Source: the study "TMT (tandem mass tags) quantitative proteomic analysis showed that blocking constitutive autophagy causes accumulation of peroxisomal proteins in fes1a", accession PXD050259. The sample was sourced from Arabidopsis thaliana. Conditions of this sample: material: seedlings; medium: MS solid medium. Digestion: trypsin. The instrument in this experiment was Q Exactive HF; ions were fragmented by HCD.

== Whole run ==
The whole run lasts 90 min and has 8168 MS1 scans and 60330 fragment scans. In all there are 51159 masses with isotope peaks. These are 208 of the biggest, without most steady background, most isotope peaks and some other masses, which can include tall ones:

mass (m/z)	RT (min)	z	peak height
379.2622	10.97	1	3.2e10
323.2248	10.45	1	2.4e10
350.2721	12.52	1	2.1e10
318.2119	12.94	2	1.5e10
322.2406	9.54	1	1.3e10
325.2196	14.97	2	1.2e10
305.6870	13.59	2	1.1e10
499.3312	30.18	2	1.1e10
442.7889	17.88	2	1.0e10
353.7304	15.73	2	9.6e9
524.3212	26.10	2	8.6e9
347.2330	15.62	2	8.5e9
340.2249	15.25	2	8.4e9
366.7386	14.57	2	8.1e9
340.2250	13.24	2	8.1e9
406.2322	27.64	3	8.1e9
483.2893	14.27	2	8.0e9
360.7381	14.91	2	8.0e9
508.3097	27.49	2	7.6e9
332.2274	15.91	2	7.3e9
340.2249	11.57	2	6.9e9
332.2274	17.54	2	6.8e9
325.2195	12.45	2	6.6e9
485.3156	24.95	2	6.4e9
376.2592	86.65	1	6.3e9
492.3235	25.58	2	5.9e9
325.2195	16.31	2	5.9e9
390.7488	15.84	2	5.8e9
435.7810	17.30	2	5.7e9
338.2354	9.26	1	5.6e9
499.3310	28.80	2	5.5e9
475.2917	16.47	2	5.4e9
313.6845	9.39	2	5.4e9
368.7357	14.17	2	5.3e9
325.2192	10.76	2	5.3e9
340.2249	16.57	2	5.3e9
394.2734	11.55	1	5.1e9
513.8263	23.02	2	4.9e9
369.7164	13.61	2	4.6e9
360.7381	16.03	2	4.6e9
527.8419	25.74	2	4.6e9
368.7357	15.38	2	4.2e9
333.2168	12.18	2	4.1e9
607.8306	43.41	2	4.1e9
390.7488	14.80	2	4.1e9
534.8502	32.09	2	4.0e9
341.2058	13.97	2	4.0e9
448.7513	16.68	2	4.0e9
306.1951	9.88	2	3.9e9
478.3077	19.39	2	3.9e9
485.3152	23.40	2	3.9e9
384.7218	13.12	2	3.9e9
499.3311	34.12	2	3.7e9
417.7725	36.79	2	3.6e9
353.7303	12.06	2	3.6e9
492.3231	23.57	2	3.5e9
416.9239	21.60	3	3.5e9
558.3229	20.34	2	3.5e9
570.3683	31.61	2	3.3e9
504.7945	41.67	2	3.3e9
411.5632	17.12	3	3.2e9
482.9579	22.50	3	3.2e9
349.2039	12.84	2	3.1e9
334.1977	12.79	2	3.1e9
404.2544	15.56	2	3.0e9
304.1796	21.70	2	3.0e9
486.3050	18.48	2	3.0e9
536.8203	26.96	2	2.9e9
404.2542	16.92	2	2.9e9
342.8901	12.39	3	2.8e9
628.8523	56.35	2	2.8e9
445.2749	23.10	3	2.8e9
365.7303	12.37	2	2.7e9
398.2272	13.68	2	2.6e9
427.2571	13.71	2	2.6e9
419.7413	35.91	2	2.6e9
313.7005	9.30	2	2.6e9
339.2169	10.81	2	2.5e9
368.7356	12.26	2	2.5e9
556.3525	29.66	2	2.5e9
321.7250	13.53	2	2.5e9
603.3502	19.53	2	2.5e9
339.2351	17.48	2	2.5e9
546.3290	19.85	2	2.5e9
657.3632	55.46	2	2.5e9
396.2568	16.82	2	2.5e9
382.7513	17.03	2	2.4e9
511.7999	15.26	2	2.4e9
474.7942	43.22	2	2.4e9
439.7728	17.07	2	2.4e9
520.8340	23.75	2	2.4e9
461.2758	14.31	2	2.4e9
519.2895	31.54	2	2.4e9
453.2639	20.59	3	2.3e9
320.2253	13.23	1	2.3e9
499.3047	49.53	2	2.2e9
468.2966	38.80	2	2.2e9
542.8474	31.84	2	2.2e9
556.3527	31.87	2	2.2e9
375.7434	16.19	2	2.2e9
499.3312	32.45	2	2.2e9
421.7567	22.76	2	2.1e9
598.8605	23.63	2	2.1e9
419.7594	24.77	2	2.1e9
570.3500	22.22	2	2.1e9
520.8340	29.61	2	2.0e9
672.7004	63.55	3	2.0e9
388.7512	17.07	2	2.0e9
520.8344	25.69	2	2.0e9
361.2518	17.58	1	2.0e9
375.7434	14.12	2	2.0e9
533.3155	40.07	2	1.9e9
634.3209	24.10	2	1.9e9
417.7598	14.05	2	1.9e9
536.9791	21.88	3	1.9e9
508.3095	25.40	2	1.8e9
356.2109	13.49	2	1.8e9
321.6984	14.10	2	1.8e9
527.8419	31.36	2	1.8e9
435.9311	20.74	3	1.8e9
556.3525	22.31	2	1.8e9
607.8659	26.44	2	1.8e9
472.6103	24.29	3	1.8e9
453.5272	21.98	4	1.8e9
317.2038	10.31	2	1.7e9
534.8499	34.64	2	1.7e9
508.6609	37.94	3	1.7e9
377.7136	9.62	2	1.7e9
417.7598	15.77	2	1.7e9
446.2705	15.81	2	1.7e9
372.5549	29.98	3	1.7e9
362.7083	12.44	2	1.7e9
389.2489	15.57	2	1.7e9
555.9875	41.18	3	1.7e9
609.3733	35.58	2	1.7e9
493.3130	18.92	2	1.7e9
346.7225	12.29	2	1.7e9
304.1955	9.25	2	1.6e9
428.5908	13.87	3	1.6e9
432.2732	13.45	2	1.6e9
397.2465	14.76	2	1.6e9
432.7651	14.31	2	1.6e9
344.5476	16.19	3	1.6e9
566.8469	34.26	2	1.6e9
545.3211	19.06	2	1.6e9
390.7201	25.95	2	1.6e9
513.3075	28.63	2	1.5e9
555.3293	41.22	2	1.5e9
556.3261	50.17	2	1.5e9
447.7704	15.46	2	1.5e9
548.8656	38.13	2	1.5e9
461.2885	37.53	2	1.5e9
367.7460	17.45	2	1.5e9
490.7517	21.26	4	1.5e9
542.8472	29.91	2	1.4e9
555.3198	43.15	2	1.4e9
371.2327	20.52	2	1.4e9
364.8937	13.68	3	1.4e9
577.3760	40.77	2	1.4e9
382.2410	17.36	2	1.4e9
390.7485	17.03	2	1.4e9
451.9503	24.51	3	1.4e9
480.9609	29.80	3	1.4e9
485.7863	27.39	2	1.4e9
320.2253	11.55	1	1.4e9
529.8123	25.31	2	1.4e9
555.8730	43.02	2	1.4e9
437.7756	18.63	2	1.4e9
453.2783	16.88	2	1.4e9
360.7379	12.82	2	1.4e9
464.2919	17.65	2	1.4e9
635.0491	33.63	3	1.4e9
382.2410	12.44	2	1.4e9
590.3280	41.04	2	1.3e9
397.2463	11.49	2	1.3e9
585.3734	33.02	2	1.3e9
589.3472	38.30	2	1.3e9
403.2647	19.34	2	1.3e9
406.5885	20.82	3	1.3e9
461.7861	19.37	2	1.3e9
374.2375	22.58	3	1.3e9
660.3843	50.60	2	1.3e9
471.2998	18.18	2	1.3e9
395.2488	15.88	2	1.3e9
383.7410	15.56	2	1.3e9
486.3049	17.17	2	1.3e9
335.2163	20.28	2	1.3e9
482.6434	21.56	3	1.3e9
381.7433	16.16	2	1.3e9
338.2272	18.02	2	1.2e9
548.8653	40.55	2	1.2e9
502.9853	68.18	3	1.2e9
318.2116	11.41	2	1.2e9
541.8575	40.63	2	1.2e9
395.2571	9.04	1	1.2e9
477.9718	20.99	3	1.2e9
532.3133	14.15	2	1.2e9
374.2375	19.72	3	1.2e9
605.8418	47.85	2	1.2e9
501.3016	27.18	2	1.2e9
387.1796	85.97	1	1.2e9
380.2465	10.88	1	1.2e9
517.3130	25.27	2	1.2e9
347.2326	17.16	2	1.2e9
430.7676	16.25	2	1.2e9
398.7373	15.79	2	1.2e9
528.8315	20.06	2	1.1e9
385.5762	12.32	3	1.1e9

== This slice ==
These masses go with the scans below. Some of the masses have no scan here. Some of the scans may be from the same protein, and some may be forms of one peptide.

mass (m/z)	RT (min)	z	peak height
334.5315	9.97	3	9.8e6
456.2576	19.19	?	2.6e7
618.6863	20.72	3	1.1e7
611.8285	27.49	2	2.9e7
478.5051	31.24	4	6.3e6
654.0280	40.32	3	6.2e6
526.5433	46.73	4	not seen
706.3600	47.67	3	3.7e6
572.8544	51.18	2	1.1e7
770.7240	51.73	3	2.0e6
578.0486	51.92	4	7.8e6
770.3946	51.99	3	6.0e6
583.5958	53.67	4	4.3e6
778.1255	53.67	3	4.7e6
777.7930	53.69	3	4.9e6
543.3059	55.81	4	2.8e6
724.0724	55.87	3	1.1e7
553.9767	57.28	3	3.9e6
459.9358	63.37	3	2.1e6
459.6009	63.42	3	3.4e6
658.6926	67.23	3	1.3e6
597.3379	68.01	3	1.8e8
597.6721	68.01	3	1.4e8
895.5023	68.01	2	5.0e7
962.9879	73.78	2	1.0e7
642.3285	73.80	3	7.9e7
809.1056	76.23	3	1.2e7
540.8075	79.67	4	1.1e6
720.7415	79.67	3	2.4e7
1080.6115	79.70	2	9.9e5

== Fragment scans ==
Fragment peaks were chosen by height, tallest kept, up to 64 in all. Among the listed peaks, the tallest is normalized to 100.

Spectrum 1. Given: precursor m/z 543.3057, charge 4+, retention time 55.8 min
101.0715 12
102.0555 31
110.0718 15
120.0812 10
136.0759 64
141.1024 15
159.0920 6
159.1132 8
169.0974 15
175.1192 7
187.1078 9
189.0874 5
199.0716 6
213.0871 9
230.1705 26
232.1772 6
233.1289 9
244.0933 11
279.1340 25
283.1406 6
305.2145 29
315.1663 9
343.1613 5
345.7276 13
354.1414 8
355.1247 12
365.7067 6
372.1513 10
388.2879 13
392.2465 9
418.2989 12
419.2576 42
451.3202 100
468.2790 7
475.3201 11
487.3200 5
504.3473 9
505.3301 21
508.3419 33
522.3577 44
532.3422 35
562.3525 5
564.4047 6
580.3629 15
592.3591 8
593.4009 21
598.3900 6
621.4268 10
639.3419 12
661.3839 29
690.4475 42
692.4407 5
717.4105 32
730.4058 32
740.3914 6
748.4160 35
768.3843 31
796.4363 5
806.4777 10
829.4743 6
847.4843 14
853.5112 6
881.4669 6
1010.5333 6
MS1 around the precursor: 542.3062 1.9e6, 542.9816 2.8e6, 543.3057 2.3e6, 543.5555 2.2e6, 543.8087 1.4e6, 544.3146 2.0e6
Match: [TMTpro]-NIESVQGADVYPAAK[TMTpro]
Match probability: 0.99
Peak labels:
ion	m/z
imm Q	101.07
imm E	102.06
imm Y	136.08
internal PA-CO	141.10
internal SV-CO	159.11
internal PA	169.10
internal SV	187.11
internal GAD	244.09
intact tag	305.21
internal SVQ	315.17
internal GADV	343.16
y4^2	345.73
internal QGAD	372.15
b1	419.26
y1	451.32
y6-NH3^2	468.28
a2	504.35
y2-NH3	505.33
y2	522.36
b2	532.34
y3	593.40
b3	661.38
y4	690.45
b4-H2O	730.41
b4	748.42
b5-H2O	829.47
b5	847.48
y5	853.51

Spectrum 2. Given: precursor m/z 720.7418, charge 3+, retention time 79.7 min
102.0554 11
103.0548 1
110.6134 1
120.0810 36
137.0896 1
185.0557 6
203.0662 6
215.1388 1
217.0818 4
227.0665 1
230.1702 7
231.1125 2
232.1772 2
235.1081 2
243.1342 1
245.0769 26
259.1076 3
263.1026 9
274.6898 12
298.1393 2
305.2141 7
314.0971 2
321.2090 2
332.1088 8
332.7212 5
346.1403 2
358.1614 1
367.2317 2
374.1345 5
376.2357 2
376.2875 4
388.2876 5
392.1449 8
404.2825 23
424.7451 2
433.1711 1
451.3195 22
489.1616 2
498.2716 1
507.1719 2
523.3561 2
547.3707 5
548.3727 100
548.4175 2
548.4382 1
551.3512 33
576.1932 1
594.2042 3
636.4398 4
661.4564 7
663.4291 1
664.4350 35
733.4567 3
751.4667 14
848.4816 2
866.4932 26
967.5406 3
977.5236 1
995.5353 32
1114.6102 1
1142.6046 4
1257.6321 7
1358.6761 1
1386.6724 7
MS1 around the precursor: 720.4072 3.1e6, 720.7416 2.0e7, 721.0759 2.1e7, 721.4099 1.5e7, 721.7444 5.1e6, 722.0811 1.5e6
Match: [TMTpro]-VFISDEFDELLPK[TMTpro]
Match probability: 0.99
Peak labels:
ion	m/z
imm E	102.06
imm F	120.08
internal SD-H2O	185.06
internal SD	203.07
internal EL-CO	215.14
internal DE-CO	217.08
internal DE-H2O	227.07
internal FD-CO	235.11
internal EL	243.13
internal DE	245.08
internal FD	263.10
y2^2	274.69
intact tag	305.21
internal SDE-H2O	314.10
internal SDE	332.11
internal DEL	358.16
internal DEF-H2O	374.13
a1	376.29
internal DEF	392.14
b1	404.28
y1	451.32
internal DEFD	507.17
a2	523.36
y2	548.37
b2	551.35
a3	636.44
y3	661.46
b3	664.44
b4-H2O	733.46
b4	751.47
b5-H2O	848.48
b5	866.49
a6	967.54
b6-H2O	977.52
b6	995.54
a7	1114.61
b7	1142.60
b8	1257.63
a9	1358.68
b9	1386.67

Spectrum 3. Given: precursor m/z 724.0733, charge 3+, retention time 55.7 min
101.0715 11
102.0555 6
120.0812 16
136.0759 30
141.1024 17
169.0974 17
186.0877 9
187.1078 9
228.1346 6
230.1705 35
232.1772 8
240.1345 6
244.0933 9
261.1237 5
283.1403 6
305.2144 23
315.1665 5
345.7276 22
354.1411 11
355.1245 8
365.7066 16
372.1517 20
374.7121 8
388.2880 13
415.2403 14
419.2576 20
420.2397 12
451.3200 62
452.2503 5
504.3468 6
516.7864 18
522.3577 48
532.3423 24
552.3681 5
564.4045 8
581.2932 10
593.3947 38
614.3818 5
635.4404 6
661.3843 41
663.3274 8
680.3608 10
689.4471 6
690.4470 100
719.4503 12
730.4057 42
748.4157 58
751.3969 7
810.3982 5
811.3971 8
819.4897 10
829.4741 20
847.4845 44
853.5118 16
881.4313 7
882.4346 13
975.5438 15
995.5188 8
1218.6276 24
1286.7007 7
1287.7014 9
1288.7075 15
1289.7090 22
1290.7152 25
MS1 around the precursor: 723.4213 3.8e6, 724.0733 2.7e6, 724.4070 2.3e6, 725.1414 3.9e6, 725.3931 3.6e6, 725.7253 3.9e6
The same neutral mass as scan 1, in a different charge state and at about the same time. Recurring here: scan 1's b4, b5, y1, y2, y3, y4, y4^2 and y5.
Match: [TMTpro]-NIESVQGADVYPAAK[TMTpro]
Match probability: 0.99
Peak labels:
ion	m/z
imm Q	101.07
imm E	102.06
imm Y	136.08
internal PA-CO	141.10
internal PA	169.10
internal QG	186.09
internal SV	187.11
internal VQ	228.13
internal PAA	240.13
internal GAD	244.09
internal YP	261.12
intact tag	305.21
internal SVQ	315.17
y4^2	345.73
internal QGAD	372.15
b1	419.26
y1	451.32
a2	504.35
y2	522.36
b2	532.34
y3	593.39
b3	661.38
y4	690.45
b4-H2O	730.41
b4	748.42
a5	819.49
b5-H2O	829.47
b5	847.48
y5	853.51
b6	975.54
b9	1218.63

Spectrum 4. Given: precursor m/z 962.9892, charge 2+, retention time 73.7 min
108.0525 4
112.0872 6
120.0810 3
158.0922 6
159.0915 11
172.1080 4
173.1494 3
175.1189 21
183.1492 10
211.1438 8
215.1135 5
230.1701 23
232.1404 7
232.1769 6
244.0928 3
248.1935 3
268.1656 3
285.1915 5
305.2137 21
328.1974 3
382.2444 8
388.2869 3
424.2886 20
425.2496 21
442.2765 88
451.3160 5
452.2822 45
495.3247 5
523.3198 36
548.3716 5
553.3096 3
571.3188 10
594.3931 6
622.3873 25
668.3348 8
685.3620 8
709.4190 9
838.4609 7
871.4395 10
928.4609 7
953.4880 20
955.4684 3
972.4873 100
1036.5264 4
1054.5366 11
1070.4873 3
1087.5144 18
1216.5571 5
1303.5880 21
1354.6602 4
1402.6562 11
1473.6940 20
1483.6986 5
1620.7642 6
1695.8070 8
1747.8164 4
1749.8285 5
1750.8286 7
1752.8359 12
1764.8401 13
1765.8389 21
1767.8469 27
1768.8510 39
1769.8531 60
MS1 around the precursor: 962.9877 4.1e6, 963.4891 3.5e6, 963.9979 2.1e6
Match: [TMTpro]-FAVSEDTWNEPLGR
Match probability: 0.99
Peak labels:
ion	m/z
imm R-NH3	112.09
imm F	120.08
y1-NH3	158.09
imm W	159.09
y1	175.12
internal PL-CO	183.15
internal PL	211.14
y2-NH3	215.11
y2	232.14
internal NE	244.09
internal PLG	268.17
intact tag	305.21
y3-NH3	328.20
a1	424.29
y4-NH3	425.25
y4	442.28
b1	452.28
a2	495.32
b2	523.32
y5-H2O	553.31
y5	571.32
a3	594.39
b3	622.39
y6-NH3	668.33
y6	685.36
b4	709.42
b5	838.46
y7	871.44
b6	953.49
y8-NH3	955.47
y8	972.49
b7-H2O	1036.53
b7	1054.54
y9-NH3	1070.49
y9	1087.51
y10	1216.56
y11	1303.59
b9	1354.66
y12	1402.66
y13	1473.69
b10	1483.70

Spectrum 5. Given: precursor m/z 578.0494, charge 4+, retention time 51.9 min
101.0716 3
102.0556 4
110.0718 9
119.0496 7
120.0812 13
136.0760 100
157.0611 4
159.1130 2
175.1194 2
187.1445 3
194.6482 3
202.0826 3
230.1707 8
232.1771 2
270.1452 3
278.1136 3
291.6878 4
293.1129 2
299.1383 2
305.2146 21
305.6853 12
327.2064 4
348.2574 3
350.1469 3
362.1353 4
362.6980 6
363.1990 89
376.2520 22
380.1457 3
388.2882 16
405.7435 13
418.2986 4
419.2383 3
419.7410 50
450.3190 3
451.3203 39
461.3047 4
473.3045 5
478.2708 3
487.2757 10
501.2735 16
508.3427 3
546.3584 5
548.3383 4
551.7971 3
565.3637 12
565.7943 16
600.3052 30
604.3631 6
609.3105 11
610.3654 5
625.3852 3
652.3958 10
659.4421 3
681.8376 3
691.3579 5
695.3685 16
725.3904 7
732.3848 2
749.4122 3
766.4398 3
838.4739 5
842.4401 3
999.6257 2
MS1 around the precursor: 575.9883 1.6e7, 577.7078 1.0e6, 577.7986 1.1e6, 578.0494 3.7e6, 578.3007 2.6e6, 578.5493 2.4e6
Match: [TMTpro]-APHDLYESYYNSNK[TMTpro]
Match probability: 0.99
Peak labels:
ion	m/z
imm E	102.06
imm H	110.07
imm Y	136.08
internal NS	202.08
internal YN	278.11
internal YE	293.11
intact tag	305.21
b3^2	305.69
a1	348.26
internal PHD	350.15
internal YES-H2O	362.14
b4^2	363.20
b1	376.25
internal YES	380.15
b5^2	419.74
y1	451.32
b2	473.30
b6^2	501.27
y2-NH3	548.34
y2	565.36
b7^2	565.79
b8-H2O^2	600.31
b8^2	609.31
b3	610.37
y3	652.40
b9-H2O^2	681.84
b4	725.39
y4-NH3	749.41
y4	766.44
b5	838.47

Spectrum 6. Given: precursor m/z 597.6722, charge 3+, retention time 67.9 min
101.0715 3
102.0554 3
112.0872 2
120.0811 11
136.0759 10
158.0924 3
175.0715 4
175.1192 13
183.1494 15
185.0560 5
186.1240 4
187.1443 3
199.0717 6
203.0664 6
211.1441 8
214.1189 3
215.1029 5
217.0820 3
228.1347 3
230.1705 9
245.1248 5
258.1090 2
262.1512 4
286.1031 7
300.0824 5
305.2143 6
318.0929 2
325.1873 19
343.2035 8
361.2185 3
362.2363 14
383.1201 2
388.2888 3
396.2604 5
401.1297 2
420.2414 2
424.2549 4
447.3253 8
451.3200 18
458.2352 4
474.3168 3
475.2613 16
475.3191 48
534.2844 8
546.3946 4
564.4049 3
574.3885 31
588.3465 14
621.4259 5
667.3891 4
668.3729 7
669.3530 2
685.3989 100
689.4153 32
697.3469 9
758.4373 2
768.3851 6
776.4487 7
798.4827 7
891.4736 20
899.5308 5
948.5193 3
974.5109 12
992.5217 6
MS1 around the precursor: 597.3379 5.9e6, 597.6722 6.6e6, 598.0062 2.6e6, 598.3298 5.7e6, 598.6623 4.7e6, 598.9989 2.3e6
Match: [TMTpro]-GLVDSDTLPLNVSR selected as M+1
Match probability: 0.99
Peak labels:
ion	m/z
imm R-NH3	112.09
y1-NH3	158.09
internal DS-CO	175.07
y1	175.12
internal LP-CO	183.15
internal DS-H2O	185.06
internal NV-CO	186.12
internal DT-H2O	199.07
internal DS	203.07
internal LP	211.14
internal NV	214.12
internal VD	215.10
internal DT	217.08
internal LN	228.13
y2-NH3	245.12
y2	262.15
internal DSD-H2O	300.08
intact tag	305.21
internal DSD	318.09
internal PLN	325.19
y6^2	343.20
y3	361.22
b1	362.24
internal PLNV	424.25
a2	447.33
y4-NH3	458.24
y4	475.26
b2	475.32
a3	546.39
b3	574.39
y5	588.35
y6-H2O	667.39
y6-NH3	668.37
y6	685.40
b4	689.42
b5-H2O	758.44
b5	776.45
y7	798.48
b6	891.47
y8	899.53
b7-H2O	974.51
b7	992.52

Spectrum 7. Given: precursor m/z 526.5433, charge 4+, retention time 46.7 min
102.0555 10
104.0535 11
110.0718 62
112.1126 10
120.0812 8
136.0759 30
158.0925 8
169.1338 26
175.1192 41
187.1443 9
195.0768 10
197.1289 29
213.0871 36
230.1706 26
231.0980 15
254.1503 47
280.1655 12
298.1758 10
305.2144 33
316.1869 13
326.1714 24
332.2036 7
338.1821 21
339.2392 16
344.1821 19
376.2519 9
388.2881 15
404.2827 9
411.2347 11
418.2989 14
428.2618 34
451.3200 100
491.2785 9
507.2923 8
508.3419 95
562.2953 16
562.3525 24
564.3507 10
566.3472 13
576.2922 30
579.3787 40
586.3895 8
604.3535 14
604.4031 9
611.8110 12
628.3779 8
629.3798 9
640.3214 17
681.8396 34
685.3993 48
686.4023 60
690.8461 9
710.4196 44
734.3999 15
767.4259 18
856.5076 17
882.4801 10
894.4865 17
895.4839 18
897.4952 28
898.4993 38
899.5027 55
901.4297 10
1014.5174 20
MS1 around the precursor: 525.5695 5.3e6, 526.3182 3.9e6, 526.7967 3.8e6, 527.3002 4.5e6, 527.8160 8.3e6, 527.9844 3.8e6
Match: unassigned

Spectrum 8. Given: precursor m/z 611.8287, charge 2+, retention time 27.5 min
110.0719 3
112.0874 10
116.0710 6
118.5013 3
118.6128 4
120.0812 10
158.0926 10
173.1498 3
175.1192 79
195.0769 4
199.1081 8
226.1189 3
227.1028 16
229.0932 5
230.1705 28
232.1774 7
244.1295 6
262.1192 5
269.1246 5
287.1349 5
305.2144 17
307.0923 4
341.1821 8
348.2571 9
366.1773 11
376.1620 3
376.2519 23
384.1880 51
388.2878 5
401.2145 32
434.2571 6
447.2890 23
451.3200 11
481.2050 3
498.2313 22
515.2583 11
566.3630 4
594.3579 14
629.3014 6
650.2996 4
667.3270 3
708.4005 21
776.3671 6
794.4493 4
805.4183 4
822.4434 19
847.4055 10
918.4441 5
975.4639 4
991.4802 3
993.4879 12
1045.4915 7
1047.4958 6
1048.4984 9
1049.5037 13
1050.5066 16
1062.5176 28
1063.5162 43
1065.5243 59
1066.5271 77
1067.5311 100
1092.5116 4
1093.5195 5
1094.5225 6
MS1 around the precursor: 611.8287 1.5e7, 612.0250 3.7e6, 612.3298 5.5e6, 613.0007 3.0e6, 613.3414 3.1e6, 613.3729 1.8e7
Match: [TMTpro]-AAFNNPER
Match probability: 0.99
Peak labels:
ion	m/z
imm R-NH3	112.09
imm F	120.08
y1-NH3	158.09
y1	175.12
y2-NH3	287.13
intact tag	305.21
a1	348.26
internal FNN	376.16
b1	376.25
y3-NH3	384.19
y3	401.21
b2	447.29
y4-NH3	498.23
y4	515.26
a3	566.36
b3	594.36
y5	629.30
b4	708.40
y6	776.37
a5	794.45
b5-NH3	805.42
b5	822.44
y7	847.41

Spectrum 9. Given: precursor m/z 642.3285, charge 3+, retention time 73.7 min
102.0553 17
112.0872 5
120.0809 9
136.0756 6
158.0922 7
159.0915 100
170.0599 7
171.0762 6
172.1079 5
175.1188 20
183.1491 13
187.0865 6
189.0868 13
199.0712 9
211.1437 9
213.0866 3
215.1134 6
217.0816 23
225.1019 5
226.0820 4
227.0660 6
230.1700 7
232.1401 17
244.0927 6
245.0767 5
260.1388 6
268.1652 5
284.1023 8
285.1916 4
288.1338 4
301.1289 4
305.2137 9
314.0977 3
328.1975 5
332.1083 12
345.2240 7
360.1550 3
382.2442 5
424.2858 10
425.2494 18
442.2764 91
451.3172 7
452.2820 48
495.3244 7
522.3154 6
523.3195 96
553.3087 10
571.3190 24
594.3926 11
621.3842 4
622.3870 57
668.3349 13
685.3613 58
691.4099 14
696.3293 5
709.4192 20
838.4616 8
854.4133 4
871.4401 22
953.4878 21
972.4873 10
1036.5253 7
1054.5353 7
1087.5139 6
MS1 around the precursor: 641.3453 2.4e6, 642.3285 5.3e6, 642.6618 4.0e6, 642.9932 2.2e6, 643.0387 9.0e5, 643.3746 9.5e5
The same neutral mass as scan 4, at another charge and at about the same time. Shared peaks include scan 4's y1, y2, y4, y5, y6, y7, y8 and y9.
Match: [TMTpro]-FAVSEDTWNEPLGR
Match probability: 0.99
Peak labels:
ion	m/z
imm E	102.06
imm R-NH3	112.09
imm F	120.08
y1-NH3	158.09
imm W	159.09
y1	175.12
internal PL-CO	183.15
internal SE-CO	189.09
internal SE-H2O	199.07
internal PL	211.14
y2-NH3	215.11
internal SE	217.08
internal NE-H2O	226.08
internal ED-H2O	227.07
y2	232.14
internal NE	244.09
internal ED	245.08
internal TW-CO	260.14
internal PLG	268.17
internal TW	288.13
internal WN	301.13
intact tag	305.21
internal SED-H2O	314.10
y3-NH3	328.20
internal SED	332.11
y3	345.22
a1	424.29
y4-NH3	425.25
y4	442.28
b1	452.28
a2	495.32
b2	523.32
y5-H2O	553.31
y5	571.32
a3	594.39
b3	622.39
y6-NH3	668.33
y6	685.36
b4-H2O	691.41
b4	709.42
b5	838.46
y7-NH3	854.41
y7	871.44
b6	953.49
y8	972.49
b7-H2O	1036.53
b7	1054.54
y9	1087.51

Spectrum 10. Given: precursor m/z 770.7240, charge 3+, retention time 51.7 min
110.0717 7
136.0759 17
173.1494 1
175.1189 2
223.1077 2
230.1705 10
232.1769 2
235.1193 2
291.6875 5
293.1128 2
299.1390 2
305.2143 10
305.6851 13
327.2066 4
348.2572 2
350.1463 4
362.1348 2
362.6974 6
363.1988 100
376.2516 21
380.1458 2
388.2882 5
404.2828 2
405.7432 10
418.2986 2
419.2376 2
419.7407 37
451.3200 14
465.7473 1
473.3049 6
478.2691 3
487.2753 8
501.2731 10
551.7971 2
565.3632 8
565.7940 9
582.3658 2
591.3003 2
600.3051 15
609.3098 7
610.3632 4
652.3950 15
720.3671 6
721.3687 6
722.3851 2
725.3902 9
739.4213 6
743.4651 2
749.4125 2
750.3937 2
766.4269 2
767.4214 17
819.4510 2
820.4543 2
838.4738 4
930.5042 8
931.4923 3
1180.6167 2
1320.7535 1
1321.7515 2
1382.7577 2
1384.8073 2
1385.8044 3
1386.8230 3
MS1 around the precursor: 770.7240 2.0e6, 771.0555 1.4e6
Relative to scan 5, the neutral mass is about 0.98 Da heavier. The peaks in common include that scan's b5, b5^2, b6^2, b7^2, b8^2, y1, y2 and y3. Shifted by that mass: scan 5's y4 to 767.42.
Match: [TMTpro]-APHDLYESYYN[Deamidated]SNK[TMTpro]
Match probability: 0.90
Peak labels:
ion	m/z
imm H	110.07
imm Y	136.08
internal PH	235.12
internal YE	293.11
intact tag	305.21
b3^2	305.69
a1	348.26
internal PHD	350.15
internal YES-H2O	362.13
b4^2	363.20
b1	376.25
internal YES	380.15
b5^2	419.74
y1	451.32
y5^2	465.75
b2	473.30
b6^2	501.27
y2	565.36
b7^2	565.79
a3	582.37
b8-H2O^2	600.31
b8^2	609.31
b3	610.36
y3	652.40
b4	725.39
y4-H2O	749.41
y4-NH3	750.39
y4	767.42
b5	838.47

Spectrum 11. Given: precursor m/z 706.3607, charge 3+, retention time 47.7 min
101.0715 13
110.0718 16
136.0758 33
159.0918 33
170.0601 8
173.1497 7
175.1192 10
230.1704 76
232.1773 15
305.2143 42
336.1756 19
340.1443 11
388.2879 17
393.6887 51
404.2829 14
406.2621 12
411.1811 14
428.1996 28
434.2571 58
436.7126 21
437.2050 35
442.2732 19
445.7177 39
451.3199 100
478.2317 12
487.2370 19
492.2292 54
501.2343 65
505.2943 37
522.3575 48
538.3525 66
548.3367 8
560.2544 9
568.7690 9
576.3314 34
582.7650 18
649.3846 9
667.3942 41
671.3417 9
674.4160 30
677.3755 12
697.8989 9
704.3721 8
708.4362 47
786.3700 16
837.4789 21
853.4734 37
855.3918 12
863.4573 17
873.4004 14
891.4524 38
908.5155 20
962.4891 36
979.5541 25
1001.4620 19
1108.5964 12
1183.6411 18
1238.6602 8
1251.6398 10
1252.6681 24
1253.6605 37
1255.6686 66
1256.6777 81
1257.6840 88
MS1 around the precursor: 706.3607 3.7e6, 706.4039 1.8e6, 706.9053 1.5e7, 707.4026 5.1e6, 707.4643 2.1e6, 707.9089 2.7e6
Match: [TMTpro]-HNDDSQYVWESK[TMTpro] selected as M+1
Match probability: 0.99
Peak labels:
ion	m/z
imm Q	101.07
imm H	110.07
imm Y	136.08
imm W	159.09
intact tag	305.21
b3^2	336.18
b4^2	393.69
b5-H2O^2	428.20
b5^2	437.21
b1	442.27
y1	451.32
internal SQYV	478.23
b6-H2O^2	492.23
b6^2	501.23
y2	538.35
b7^2	582.77
y3-H2O	649.38
y3	667.39
b3	671.34
b4	786.37
y4	853.47
b5-H2O	855.39
b5	873.40
b6	1001.46

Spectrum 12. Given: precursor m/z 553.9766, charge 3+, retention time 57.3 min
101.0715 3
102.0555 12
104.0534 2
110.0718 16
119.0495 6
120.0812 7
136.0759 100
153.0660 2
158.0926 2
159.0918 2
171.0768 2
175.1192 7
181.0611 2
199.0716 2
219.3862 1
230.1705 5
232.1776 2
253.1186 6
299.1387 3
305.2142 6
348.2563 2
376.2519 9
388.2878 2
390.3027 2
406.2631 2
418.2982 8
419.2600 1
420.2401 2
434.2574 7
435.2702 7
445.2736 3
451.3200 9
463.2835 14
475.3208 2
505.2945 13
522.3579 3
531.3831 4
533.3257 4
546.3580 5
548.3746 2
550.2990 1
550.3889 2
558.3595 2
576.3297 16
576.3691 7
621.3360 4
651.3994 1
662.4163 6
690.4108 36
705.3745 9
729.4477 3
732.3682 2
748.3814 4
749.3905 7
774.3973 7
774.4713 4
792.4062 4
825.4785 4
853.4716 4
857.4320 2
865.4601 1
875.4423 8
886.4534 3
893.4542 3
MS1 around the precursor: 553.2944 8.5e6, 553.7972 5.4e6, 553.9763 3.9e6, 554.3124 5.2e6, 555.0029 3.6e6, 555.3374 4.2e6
Match: [TMTpro]-LIQDHQADFLR
Match probability: 0.99
Peak labels:
ion	m/z
imm Q	101.07
imm H	110.07
imm F	120.08
y1-NH3	158.09
y1	175.12
intact tag	305.21
a1	390.30
b1	418.30
y3	435.27
b2	531.38
y4	550.30
y5	621.34
y6-NH3	732.37
y6	749.39
b4	774.47
y7	886.45

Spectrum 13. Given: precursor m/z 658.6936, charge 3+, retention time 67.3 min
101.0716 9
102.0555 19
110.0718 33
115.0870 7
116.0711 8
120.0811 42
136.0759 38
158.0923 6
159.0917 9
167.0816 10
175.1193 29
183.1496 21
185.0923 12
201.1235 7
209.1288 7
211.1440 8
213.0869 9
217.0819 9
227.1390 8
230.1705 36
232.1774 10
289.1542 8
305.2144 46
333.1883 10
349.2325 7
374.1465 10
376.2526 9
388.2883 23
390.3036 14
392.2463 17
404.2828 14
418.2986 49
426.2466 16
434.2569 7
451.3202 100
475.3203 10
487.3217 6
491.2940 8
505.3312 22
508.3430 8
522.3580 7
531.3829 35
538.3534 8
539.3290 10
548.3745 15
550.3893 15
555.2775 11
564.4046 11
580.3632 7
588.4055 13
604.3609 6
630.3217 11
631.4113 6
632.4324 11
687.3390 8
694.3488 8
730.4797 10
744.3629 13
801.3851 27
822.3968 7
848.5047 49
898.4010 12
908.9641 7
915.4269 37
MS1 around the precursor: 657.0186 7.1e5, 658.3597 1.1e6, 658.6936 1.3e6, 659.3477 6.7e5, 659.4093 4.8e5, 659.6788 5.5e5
Match: no peptide assigned

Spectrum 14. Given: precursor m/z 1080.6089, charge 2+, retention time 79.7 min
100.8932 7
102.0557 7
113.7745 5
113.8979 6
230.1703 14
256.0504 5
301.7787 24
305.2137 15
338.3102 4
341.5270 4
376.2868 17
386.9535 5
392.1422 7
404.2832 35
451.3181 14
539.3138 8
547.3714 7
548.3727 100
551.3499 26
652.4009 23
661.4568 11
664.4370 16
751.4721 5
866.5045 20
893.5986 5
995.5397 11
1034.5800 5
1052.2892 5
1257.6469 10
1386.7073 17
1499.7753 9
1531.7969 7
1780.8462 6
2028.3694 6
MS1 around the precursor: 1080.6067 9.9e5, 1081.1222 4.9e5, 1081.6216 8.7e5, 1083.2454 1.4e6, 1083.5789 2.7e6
The same neutral mass as scan 2, at another charge and at about the same time. Recurring here: scan 2's b3, b4, b5, b6, b8, y1, y2 and y3.
Match: [TMTpro]-VFISDEFDELLPK[TMTpro]
Match probability: 0.99
Peak labels:
ion	m/z
imm E	102.06
intact tag	305.21
a1	376.29
b1	404.28
y1	451.32
y2	548.37
b2	551.35
y3	661.46
b3	664.44
b4	751.47
b5	866.50
b6	995.54
b8	1257.65
b10	1499.78

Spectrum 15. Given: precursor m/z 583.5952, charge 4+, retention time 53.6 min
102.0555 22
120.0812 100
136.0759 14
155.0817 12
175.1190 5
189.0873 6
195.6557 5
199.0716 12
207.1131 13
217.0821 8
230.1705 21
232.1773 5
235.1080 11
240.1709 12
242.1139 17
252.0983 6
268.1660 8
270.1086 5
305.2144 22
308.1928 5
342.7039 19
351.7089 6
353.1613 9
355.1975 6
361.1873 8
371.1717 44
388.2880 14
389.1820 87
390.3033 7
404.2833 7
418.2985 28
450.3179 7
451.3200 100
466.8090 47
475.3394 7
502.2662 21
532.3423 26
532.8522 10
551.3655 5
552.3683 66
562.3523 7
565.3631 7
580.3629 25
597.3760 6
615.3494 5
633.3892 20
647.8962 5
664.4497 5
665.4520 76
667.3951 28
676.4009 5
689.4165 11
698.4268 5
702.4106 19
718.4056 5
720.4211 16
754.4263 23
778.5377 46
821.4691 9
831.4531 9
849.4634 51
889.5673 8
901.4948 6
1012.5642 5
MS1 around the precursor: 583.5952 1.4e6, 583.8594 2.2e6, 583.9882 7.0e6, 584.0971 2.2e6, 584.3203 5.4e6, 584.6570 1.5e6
Match: [TMTpro]-VLK[TMTpro]DETTIEENK[TMTpro]
Match probability: 0.90
Peak labels:
ion	m/z
imm E	102.06
intact tag	305.21
b1	404.28
y1	451.32
b3^2	475.34
b4^2	532.85
y2	565.36
b5^2	597.38
b6^2	647.90
y3-H2O	676.40
b7-H2O^2	689.42
b7^2	698.43
Likely interfering peptide: [TMTpro]-INTSEFSSEK[TMTpro] [z=3] - b2 532.34, y2 580.36, b3 633.39, y3 667.40, b4 720.42, y4 754.43, b5 849.46, y5 901.49

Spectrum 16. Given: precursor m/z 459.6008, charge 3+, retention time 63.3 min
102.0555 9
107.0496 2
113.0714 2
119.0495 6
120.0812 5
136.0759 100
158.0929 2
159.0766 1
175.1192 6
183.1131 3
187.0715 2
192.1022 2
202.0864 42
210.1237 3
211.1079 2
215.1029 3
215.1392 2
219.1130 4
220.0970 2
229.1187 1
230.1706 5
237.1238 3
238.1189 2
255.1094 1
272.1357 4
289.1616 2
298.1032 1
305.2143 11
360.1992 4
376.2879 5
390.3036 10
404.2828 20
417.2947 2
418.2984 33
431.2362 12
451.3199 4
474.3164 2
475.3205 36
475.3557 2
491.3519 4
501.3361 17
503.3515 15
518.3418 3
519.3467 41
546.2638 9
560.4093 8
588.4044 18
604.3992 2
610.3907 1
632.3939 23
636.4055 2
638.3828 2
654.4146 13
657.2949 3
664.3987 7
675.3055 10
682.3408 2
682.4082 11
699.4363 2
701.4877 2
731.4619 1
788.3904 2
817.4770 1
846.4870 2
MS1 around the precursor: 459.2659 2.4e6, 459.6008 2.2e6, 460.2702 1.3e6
Match: [TMTpro]-LGIIEDAANR selected as M+1
Match probability: 0.99
Peak labels:
ion	m/z
imm E	102.06
y1-NH3	158.09
y1	175.12
y2-NH3	272.14
y2	289.16
intact tag	305.21
y3	360.20
a1	390.30
b1	418.30
y4	431.24
b2	475.32
y5	546.26
a3	560.41
b3	588.40
y6-H2O	657.29
y6	675.31
b4	701.49
y7	788.39

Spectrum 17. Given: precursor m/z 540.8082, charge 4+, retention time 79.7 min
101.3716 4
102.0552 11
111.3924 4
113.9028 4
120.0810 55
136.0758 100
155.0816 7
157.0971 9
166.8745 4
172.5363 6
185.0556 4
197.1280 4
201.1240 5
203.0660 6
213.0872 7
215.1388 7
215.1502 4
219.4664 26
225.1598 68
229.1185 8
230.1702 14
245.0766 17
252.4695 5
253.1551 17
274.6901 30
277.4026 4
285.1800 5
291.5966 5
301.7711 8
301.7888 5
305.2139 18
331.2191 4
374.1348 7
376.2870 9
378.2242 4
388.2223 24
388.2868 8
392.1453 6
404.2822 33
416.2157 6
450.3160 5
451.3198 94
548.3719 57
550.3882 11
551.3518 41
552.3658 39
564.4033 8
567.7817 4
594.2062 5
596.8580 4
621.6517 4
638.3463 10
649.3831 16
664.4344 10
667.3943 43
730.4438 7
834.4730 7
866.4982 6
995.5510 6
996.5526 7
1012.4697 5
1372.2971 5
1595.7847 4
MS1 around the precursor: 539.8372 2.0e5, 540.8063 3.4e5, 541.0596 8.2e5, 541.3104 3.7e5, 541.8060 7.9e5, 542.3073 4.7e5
Same neutral mass as scan 2, in a different charge state and at about the same time. Recurring here: scan 2's b1, b2, b3, b5, y1, y2 and y2^2.
Match: [TMTpro]-VFISDEFDELLPK[TMTpro]
Match probability: 0.99
Peak labels:
ion	m/z
imm E	102.06
imm F	120.08
y2^2	274.69
intact tag	305.21
internal DEF-H2O	374.13
a1	376.29
internal DEF	392.15
b1	404.28
y1	451.32
y2	548.37
b2	551.35
b3	664.43
b5	866.50

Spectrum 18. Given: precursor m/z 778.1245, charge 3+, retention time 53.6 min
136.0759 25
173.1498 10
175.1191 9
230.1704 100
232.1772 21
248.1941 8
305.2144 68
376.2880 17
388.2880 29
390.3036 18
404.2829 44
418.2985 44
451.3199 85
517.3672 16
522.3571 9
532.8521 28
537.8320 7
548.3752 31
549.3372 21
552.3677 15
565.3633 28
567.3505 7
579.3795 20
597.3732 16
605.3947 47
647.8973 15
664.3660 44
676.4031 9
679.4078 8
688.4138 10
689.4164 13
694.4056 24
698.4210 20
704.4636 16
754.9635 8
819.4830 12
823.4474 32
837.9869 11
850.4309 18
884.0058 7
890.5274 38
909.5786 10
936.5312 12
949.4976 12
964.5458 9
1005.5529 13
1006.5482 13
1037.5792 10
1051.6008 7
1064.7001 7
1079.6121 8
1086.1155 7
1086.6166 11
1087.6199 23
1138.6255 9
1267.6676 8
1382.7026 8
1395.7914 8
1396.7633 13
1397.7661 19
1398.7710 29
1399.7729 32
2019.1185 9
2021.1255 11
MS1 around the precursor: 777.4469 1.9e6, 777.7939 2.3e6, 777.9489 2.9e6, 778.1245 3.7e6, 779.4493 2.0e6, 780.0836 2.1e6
Match: [TMTpro]-VLK[TMTpro]DETTIEENK[TMTpro] selected as M+1
Match probability: 0.99
Peak labels:
ion	m/z
intact tag	305.21
a1	376.29
b1	404.28
y1	451.32
b2	517.37
b4^2	532.85
y2	565.36
b5^2	597.37
b6^2	647.90
b7-H2O^2	689.42
y3	694.41
b7^2	698.42
b8^2	754.96
b9^2	819.48
y4	823.45
b10^2	884.01
y5	936.53
y11^2	964.55
y6	1037.58
b4	1064.70
y7	1138.63
y8	1267.67
y9	1382.70

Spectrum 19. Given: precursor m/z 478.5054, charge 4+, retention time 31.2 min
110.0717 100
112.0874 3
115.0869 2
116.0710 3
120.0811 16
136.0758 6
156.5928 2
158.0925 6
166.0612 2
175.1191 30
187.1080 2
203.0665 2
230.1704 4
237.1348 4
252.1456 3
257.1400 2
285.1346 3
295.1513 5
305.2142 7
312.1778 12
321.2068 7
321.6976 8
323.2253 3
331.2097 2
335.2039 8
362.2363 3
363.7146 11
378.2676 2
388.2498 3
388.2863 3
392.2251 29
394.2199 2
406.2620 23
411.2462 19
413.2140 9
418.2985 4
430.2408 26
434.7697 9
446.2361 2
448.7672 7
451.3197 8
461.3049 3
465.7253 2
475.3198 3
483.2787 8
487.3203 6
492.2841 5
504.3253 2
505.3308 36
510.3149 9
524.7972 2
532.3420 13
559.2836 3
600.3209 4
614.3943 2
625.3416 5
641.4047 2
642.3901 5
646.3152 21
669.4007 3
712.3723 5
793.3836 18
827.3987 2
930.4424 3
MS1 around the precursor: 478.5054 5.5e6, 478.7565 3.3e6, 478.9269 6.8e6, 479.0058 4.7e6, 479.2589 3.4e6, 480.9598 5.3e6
Match: [TMTpro]-IGGHGGLSTDSDVVHR
Match probability: 0.99
Peak labels:
ion	m/z
imm H	110.07
imm R-NH3	112.09
y2^2	156.59
y1-NH3	158.09
y1	175.12
internal DS	203.07
internal VH	237.13
y2-NH3	295.15
intact tag	305.21
y2	312.18
b4^2	335.20
b5^2	363.71
b6^2	392.23
y3-NH3	394.22
y3	411.25
b1	418.30
b7^2	448.77
b2	475.32
b8-H2O^2	483.28
b8^2	492.28
y4	510.31
b3	532.34
b10^2	600.32
y5	625.34
a4	641.40
b4	669.40
y6	712.37
y7	827.40
Likely interfering peptide: [TMTpro]-TVHFSEPSAR [z=3] - y4 430.24, b2 505.33, y5 559.28, b3 642.39, y6 646.32, y7 793.38, y8 930.44

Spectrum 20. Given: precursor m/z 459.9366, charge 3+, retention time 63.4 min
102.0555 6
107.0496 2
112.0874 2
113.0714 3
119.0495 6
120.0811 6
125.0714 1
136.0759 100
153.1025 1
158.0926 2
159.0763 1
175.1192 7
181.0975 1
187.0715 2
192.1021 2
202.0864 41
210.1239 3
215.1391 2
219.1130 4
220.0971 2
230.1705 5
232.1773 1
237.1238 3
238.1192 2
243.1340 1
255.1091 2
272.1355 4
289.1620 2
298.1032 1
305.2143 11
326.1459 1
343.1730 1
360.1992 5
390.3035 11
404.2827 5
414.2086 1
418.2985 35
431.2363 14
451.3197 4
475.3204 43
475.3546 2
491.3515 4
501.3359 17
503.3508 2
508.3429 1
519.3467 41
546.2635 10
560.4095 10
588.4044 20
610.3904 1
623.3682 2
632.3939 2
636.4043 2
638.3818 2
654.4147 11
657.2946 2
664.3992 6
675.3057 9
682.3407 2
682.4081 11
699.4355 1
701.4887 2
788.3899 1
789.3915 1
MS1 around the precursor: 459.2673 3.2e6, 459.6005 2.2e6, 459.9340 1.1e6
Match: [TMTpro]-LGIIEDAANR selected as M+2
Match probability: 0.99
Peak labels:
ion	m/z
imm E	102.06
imm R-NH3	112.09
y1-NH3	158.09
y1	175.12
y2-NH3	272.14
y2	289.16
intact tag	305.21
y3-NH3	343.17
y3	360.20
a1	390.30
y4-NH3	414.21
b1	418.30
y4	431.24
b2	475.32
y5	546.26
a3	560.41
b3	588.40
y6-H2O	657.29
y6	675.31
b4	701.49
y7	788.39
y7 M+1	789.39

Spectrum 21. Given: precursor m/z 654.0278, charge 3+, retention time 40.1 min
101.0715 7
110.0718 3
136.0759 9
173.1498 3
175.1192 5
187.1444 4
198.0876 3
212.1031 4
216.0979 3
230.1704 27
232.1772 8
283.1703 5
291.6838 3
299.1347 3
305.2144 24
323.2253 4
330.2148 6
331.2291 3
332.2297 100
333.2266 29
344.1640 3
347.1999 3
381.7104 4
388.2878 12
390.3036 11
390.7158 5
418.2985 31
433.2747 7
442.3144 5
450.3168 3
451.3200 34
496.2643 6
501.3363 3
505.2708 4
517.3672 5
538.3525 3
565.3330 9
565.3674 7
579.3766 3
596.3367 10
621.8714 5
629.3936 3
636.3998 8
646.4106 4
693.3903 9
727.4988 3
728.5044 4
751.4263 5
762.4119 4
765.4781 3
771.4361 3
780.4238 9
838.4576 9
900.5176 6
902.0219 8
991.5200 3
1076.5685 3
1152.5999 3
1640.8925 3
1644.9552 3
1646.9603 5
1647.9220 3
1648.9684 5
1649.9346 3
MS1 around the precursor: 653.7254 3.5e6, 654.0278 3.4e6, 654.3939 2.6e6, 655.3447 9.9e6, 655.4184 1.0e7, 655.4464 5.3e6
Match: [TMTpro]-IM[Oxidation]QSQTLSDANK[TMTpro]
Match probability: 0.99
Peak labels:
ion	m/z
imm Q	101.07
intact tag	305.21
a1	390.30
b1	418.30
y1	451.32
b2-CH4SO	501.34
b2	565.33
y2	565.37
b3-CH4SO	629.39
y3	636.40
b3	693.39
y4	751.43
b4-H2O	762.41
b4	780.42
y5	838.46
b6-H2O	991.52

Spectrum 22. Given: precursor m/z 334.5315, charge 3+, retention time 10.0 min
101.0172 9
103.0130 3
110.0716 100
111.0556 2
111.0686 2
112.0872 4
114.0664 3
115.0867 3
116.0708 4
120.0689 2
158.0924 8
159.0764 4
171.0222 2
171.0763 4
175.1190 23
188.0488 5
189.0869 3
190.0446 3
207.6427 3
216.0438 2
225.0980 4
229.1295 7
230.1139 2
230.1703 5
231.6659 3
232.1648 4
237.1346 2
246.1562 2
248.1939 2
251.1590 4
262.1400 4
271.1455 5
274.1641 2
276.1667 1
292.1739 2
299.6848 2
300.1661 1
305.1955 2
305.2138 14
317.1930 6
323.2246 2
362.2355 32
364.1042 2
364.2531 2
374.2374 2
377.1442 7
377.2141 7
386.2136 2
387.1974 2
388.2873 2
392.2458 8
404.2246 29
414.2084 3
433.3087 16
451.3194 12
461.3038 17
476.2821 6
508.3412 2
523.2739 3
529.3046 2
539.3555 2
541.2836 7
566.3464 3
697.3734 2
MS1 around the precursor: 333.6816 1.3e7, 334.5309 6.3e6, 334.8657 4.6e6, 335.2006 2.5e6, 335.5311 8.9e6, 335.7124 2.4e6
Match: [TMTpro]-GVHSAAR
Match probability: 0.99
Peak labels:
ion	m/z
imm H	110.07
imm R-NH3	112.09
y1-NH3	158.09
internal SA	159.08
y1	175.12
internal HS	225.10
y2-NH3	229.13
internal SAA	230.11
internal VH	237.13
y2	246.16
y5-H2O^2	262.14
y5^2	271.15
b3^2	299.68
y3-NH3	300.17
intact tag	305.21
y3	317.19
b1	362.24
y4-H2O	386.21
y4-NH3	387.20
y4	404.22
a2	433.31
b2	461.30
y5-H2O	523.27
y5	541.28

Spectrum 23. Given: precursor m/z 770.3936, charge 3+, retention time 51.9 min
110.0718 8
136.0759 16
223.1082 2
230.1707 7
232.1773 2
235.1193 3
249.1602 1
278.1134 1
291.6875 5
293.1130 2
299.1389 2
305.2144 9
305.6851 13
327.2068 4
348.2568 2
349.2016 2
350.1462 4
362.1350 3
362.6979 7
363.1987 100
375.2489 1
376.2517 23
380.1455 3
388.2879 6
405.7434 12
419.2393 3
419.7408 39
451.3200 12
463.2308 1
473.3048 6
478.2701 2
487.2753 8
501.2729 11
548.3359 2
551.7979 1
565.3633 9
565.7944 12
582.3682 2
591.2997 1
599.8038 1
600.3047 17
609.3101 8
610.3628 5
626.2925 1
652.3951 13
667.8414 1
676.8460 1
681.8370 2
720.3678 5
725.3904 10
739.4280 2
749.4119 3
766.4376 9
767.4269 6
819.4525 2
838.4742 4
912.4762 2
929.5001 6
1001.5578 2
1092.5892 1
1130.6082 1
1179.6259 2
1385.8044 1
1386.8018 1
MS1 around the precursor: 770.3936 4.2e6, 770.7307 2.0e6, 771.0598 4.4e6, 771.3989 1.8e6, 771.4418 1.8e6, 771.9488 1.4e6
The same neutral mass as scan 5, at another charge and at about the same time. Shared peaks include that scan's b5^2, b6^2, b7^2, b8^2, y1, y2, y3 and y4.
Match: [TMTpro]-APHDLYESYYNSNK[TMTpro]
Match probability: 0.99
Peak labels:
ion	m/z
imm H	110.07
imm Y	136.08
internal PH	235.12
internal YN	278.11
internal YE	293.11
intact tag	305.21
b3^2	305.69
a1	348.26
internal PHD	350.15
internal YES-H2O	362.14
b4^2	363.20
b1	376.25
internal YES	380.15
b5^2	419.74
y1	451.32
internal PHDL	463.23
b2	473.30
b6^2	501.27
y2-NH3	548.34
y2	565.36
b7^2	565.79
a3	582.37
b8-H2O^2	600.30
b8^2	609.31
b3	610.36
internal PHDLY	626.29
y3	652.40
b9-H2O^2	681.84
b4	725.39
y4-NH3	749.41
y4	766.44
b5	838.47
y5-NH3	912.48
y5	929.50

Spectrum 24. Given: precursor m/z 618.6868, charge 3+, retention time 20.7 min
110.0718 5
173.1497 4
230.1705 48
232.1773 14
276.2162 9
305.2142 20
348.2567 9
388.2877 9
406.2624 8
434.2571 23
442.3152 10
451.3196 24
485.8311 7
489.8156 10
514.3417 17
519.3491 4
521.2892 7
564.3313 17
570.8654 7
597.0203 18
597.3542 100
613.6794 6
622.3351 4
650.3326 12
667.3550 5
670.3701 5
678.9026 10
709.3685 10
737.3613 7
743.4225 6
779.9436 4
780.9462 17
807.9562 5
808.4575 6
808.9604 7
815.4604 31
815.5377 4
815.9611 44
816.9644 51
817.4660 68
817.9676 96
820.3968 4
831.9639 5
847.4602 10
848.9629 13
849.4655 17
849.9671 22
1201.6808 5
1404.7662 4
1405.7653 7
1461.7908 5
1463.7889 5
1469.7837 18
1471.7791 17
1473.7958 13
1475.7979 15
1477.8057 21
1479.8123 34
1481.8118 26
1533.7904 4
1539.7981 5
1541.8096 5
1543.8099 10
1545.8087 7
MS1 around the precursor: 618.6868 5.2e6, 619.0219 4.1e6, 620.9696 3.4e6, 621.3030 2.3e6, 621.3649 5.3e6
Match: [TMTpro]-ESESM[Oxidation]SK[TMTpro]K[TMTpro]
Match probability: 0.90
Peak labels:
ion	m/z
intact tag	305.21
a1	406.26
b1	434.26
y2^2	442.32
y1	451.32
y3^2	485.83
b2	521.29
prec-CH4SO^3	597.35
a3	622.34
b3	650.33
a4	709.37
b4	737.36
b5-CH4SO	820.40

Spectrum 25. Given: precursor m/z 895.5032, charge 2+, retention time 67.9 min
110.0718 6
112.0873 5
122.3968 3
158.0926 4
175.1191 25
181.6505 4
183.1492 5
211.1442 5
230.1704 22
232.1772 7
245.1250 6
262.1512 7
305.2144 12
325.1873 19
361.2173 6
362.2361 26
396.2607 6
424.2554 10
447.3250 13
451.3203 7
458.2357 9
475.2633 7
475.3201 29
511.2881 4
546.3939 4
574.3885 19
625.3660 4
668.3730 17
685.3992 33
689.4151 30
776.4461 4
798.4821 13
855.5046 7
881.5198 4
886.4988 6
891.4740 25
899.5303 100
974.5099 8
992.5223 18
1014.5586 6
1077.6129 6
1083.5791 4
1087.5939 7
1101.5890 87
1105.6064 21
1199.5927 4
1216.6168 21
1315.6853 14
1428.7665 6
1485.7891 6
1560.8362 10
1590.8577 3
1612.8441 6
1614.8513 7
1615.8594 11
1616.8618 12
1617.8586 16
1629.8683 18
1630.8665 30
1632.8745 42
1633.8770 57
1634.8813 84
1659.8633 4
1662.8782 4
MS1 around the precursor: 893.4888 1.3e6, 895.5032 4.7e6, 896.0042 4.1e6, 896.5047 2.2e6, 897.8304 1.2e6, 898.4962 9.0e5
Match: [TMTpro]-GLVDSDTLPLNVSR
Match probability: 0.99
Peak labels:
ion	m/z
imm R-NH3	112.09
y1-NH3	158.09
y1	175.12
internal LP-CO	183.15
internal LP	211.14
y2-NH3	245.13
y2	262.15
intact tag	305.21
internal PLN	325.19
y3	361.22
b1	362.24
internal PLNV	424.26
a2	447.33
y4-NH3	458.24
y4	475.26
b2	475.32
internal PLNVS	511.29
a3	546.39
b3	574.39
y6-NH3	668.37
y6	685.40
b4	689.42
b5	776.45
y7	798.48
y8-H2O	881.52
prec-H2O^2	886.50
b6	891.47
y8	899.53
b7-H2O	974.51
b7	992.52
y9	1014.56
a8	1077.61
y10-H2O	1083.58
b8-H2O	1087.59
y10	1101.59
b8	1105.61
y11-NH3	1199.59
y11	1216.62
y12	1315.69
y13	1428.77

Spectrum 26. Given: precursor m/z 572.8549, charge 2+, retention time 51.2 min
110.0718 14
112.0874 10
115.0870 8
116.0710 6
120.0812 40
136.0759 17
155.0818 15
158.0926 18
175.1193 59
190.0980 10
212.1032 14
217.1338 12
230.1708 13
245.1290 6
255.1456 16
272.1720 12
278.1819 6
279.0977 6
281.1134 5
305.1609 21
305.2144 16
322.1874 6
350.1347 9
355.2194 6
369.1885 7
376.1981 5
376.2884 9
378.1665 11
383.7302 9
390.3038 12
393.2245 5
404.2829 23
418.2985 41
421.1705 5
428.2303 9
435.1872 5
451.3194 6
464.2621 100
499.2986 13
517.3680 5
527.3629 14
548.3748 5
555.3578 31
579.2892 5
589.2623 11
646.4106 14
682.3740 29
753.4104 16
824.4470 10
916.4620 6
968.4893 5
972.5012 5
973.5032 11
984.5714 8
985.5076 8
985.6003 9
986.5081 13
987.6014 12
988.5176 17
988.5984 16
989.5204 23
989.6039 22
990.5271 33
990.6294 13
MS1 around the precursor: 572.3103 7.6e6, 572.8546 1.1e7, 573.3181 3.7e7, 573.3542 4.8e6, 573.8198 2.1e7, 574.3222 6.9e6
Match: [TMTpro]-VLEINPR
Match probability: 0.98
Peak labels:
ion	m/z
imm R-NH3	112.09
y1-NH3	158.09
y1	175.12
y2-NH3	255.15
y2	272.17
intact tag	305.21
y3-NH3	369.19
a1	376.29
b1	404.28
y4	499.30
b2	517.37
b3	646.41
Likely interfering peptide: [TMTpro]-VYDAAFR [z=2] - y2 322.19, y3 393.22, y4 464.26, y5 579.29, b3 682.37, b4 753.41, b5 824.45

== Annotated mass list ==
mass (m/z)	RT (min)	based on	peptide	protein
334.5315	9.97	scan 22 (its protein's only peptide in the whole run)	[TMTpro]-GVHSAAR	Uncharacterized protein (A0A654F3Y5) (rests on one peptide)
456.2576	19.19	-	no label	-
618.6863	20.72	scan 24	[TMTpro]-ESESM[Oxidation]SK[TMTpro]K[TMTpro]	HSP90-7
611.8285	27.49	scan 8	[TMTpro]-AAFNNPER	RAD23C (or a close relative)
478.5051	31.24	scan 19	[TMTpro]-IGGHGGLSTDSDVVHR	HSP90-7
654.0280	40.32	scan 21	[TMTpro]-IM[Oxidation]QSQTLSDANK[TMTpro]	HSP90-7
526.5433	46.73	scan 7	no label	-
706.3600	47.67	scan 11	[TMTpro]-HNDDSQYVWESK[TMTpro] selected as M+1	HSP90-7
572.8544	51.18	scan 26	[TMTpro]-VLEINPR	HSP90-7
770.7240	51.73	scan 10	[TMTpro]-APHDLYESYYN[Deamidated]SNK[TMTpro]	HSP90-7
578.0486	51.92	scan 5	[TMTpro]-APHDLYESYYNSNK[TMTpro]	HSP90-7
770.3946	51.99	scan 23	[TMTpro]-APHDLYESYYNSNK[TMTpro]	HSP90-7
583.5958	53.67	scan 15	[TMTpro]-VLK[TMTpro]DETTIEENK[TMTpro]	RAD23C
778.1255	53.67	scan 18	[TMTpro]-VLK[TMTpro]DETTIEENK[TMTpro] selected as M+1	RAD23C
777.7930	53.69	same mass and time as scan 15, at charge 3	[TMTpro]-VLK[TMTpro]DETTIEENK[TMTpro]	RAD23C
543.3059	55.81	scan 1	[TMTpro]-NIESVQGADVYPAAK[TMTpro]	RAD23C
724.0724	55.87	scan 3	[TMTpro]-NIESVQGADVYPAAK[TMTpro]	RAD23C
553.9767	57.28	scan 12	[TMTpro]-LIQDHQADFLR	RAD23C
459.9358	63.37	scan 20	[TMTpro]-LGIIEDAANR selected as M+2	HSP90-7
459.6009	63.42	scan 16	[TMTpro]-LGIIEDAANR selected as M+1	HSP90-7
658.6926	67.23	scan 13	no label	-
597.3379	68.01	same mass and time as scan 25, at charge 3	[TMTpro]-GLVDSDTLPLNVSR	HSP90-7
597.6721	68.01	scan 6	[TMTpro]-GLVDSDTLPLNVSR selected as M+1	HSP90-7
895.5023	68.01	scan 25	[TMTpro]-GLVDSDTLPLNVSR	HSP90-7
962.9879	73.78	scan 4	[TMTpro]-FAVSEDTWNEPLGR	HSP90-7
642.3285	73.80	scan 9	[TMTpro]-FAVSEDTWNEPLGR	HSP90-7
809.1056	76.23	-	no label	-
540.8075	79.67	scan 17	[TMTpro]-VFISDEFDELLPK[TMTpro]	HSP90-7
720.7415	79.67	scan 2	[TMTpro]-VFISDEFDELLPK[TMTpro]	HSP90-7
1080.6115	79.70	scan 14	[TMTpro]-VFISDEFDELLPK[TMTpro]	HSP90-7

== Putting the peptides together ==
- Scans 1, 3, 8, 12, 15 and 18: 4 peptides of Ubiquitin receptor RAD23c (RAD23C, Q84L31). These scans cover residues 29-43, 52-63, 213-220 and 330-340 of its 419 residues. 1 of the peptides could also come from a close relative.
- Scans 2, 4, 5, 6, 9, 10, 11, 14, 16, 17, 19, 20, 21, 23, 24, 25 and 26: 10 peptides of Endoplasmin homolog (HSP90-7, Q9STX5). These scans cover residues 47-70, 215-226, 231-244, 400-413, 423-435, 442-455, 524-533, 687-698 and 707-713 of its 823 residues.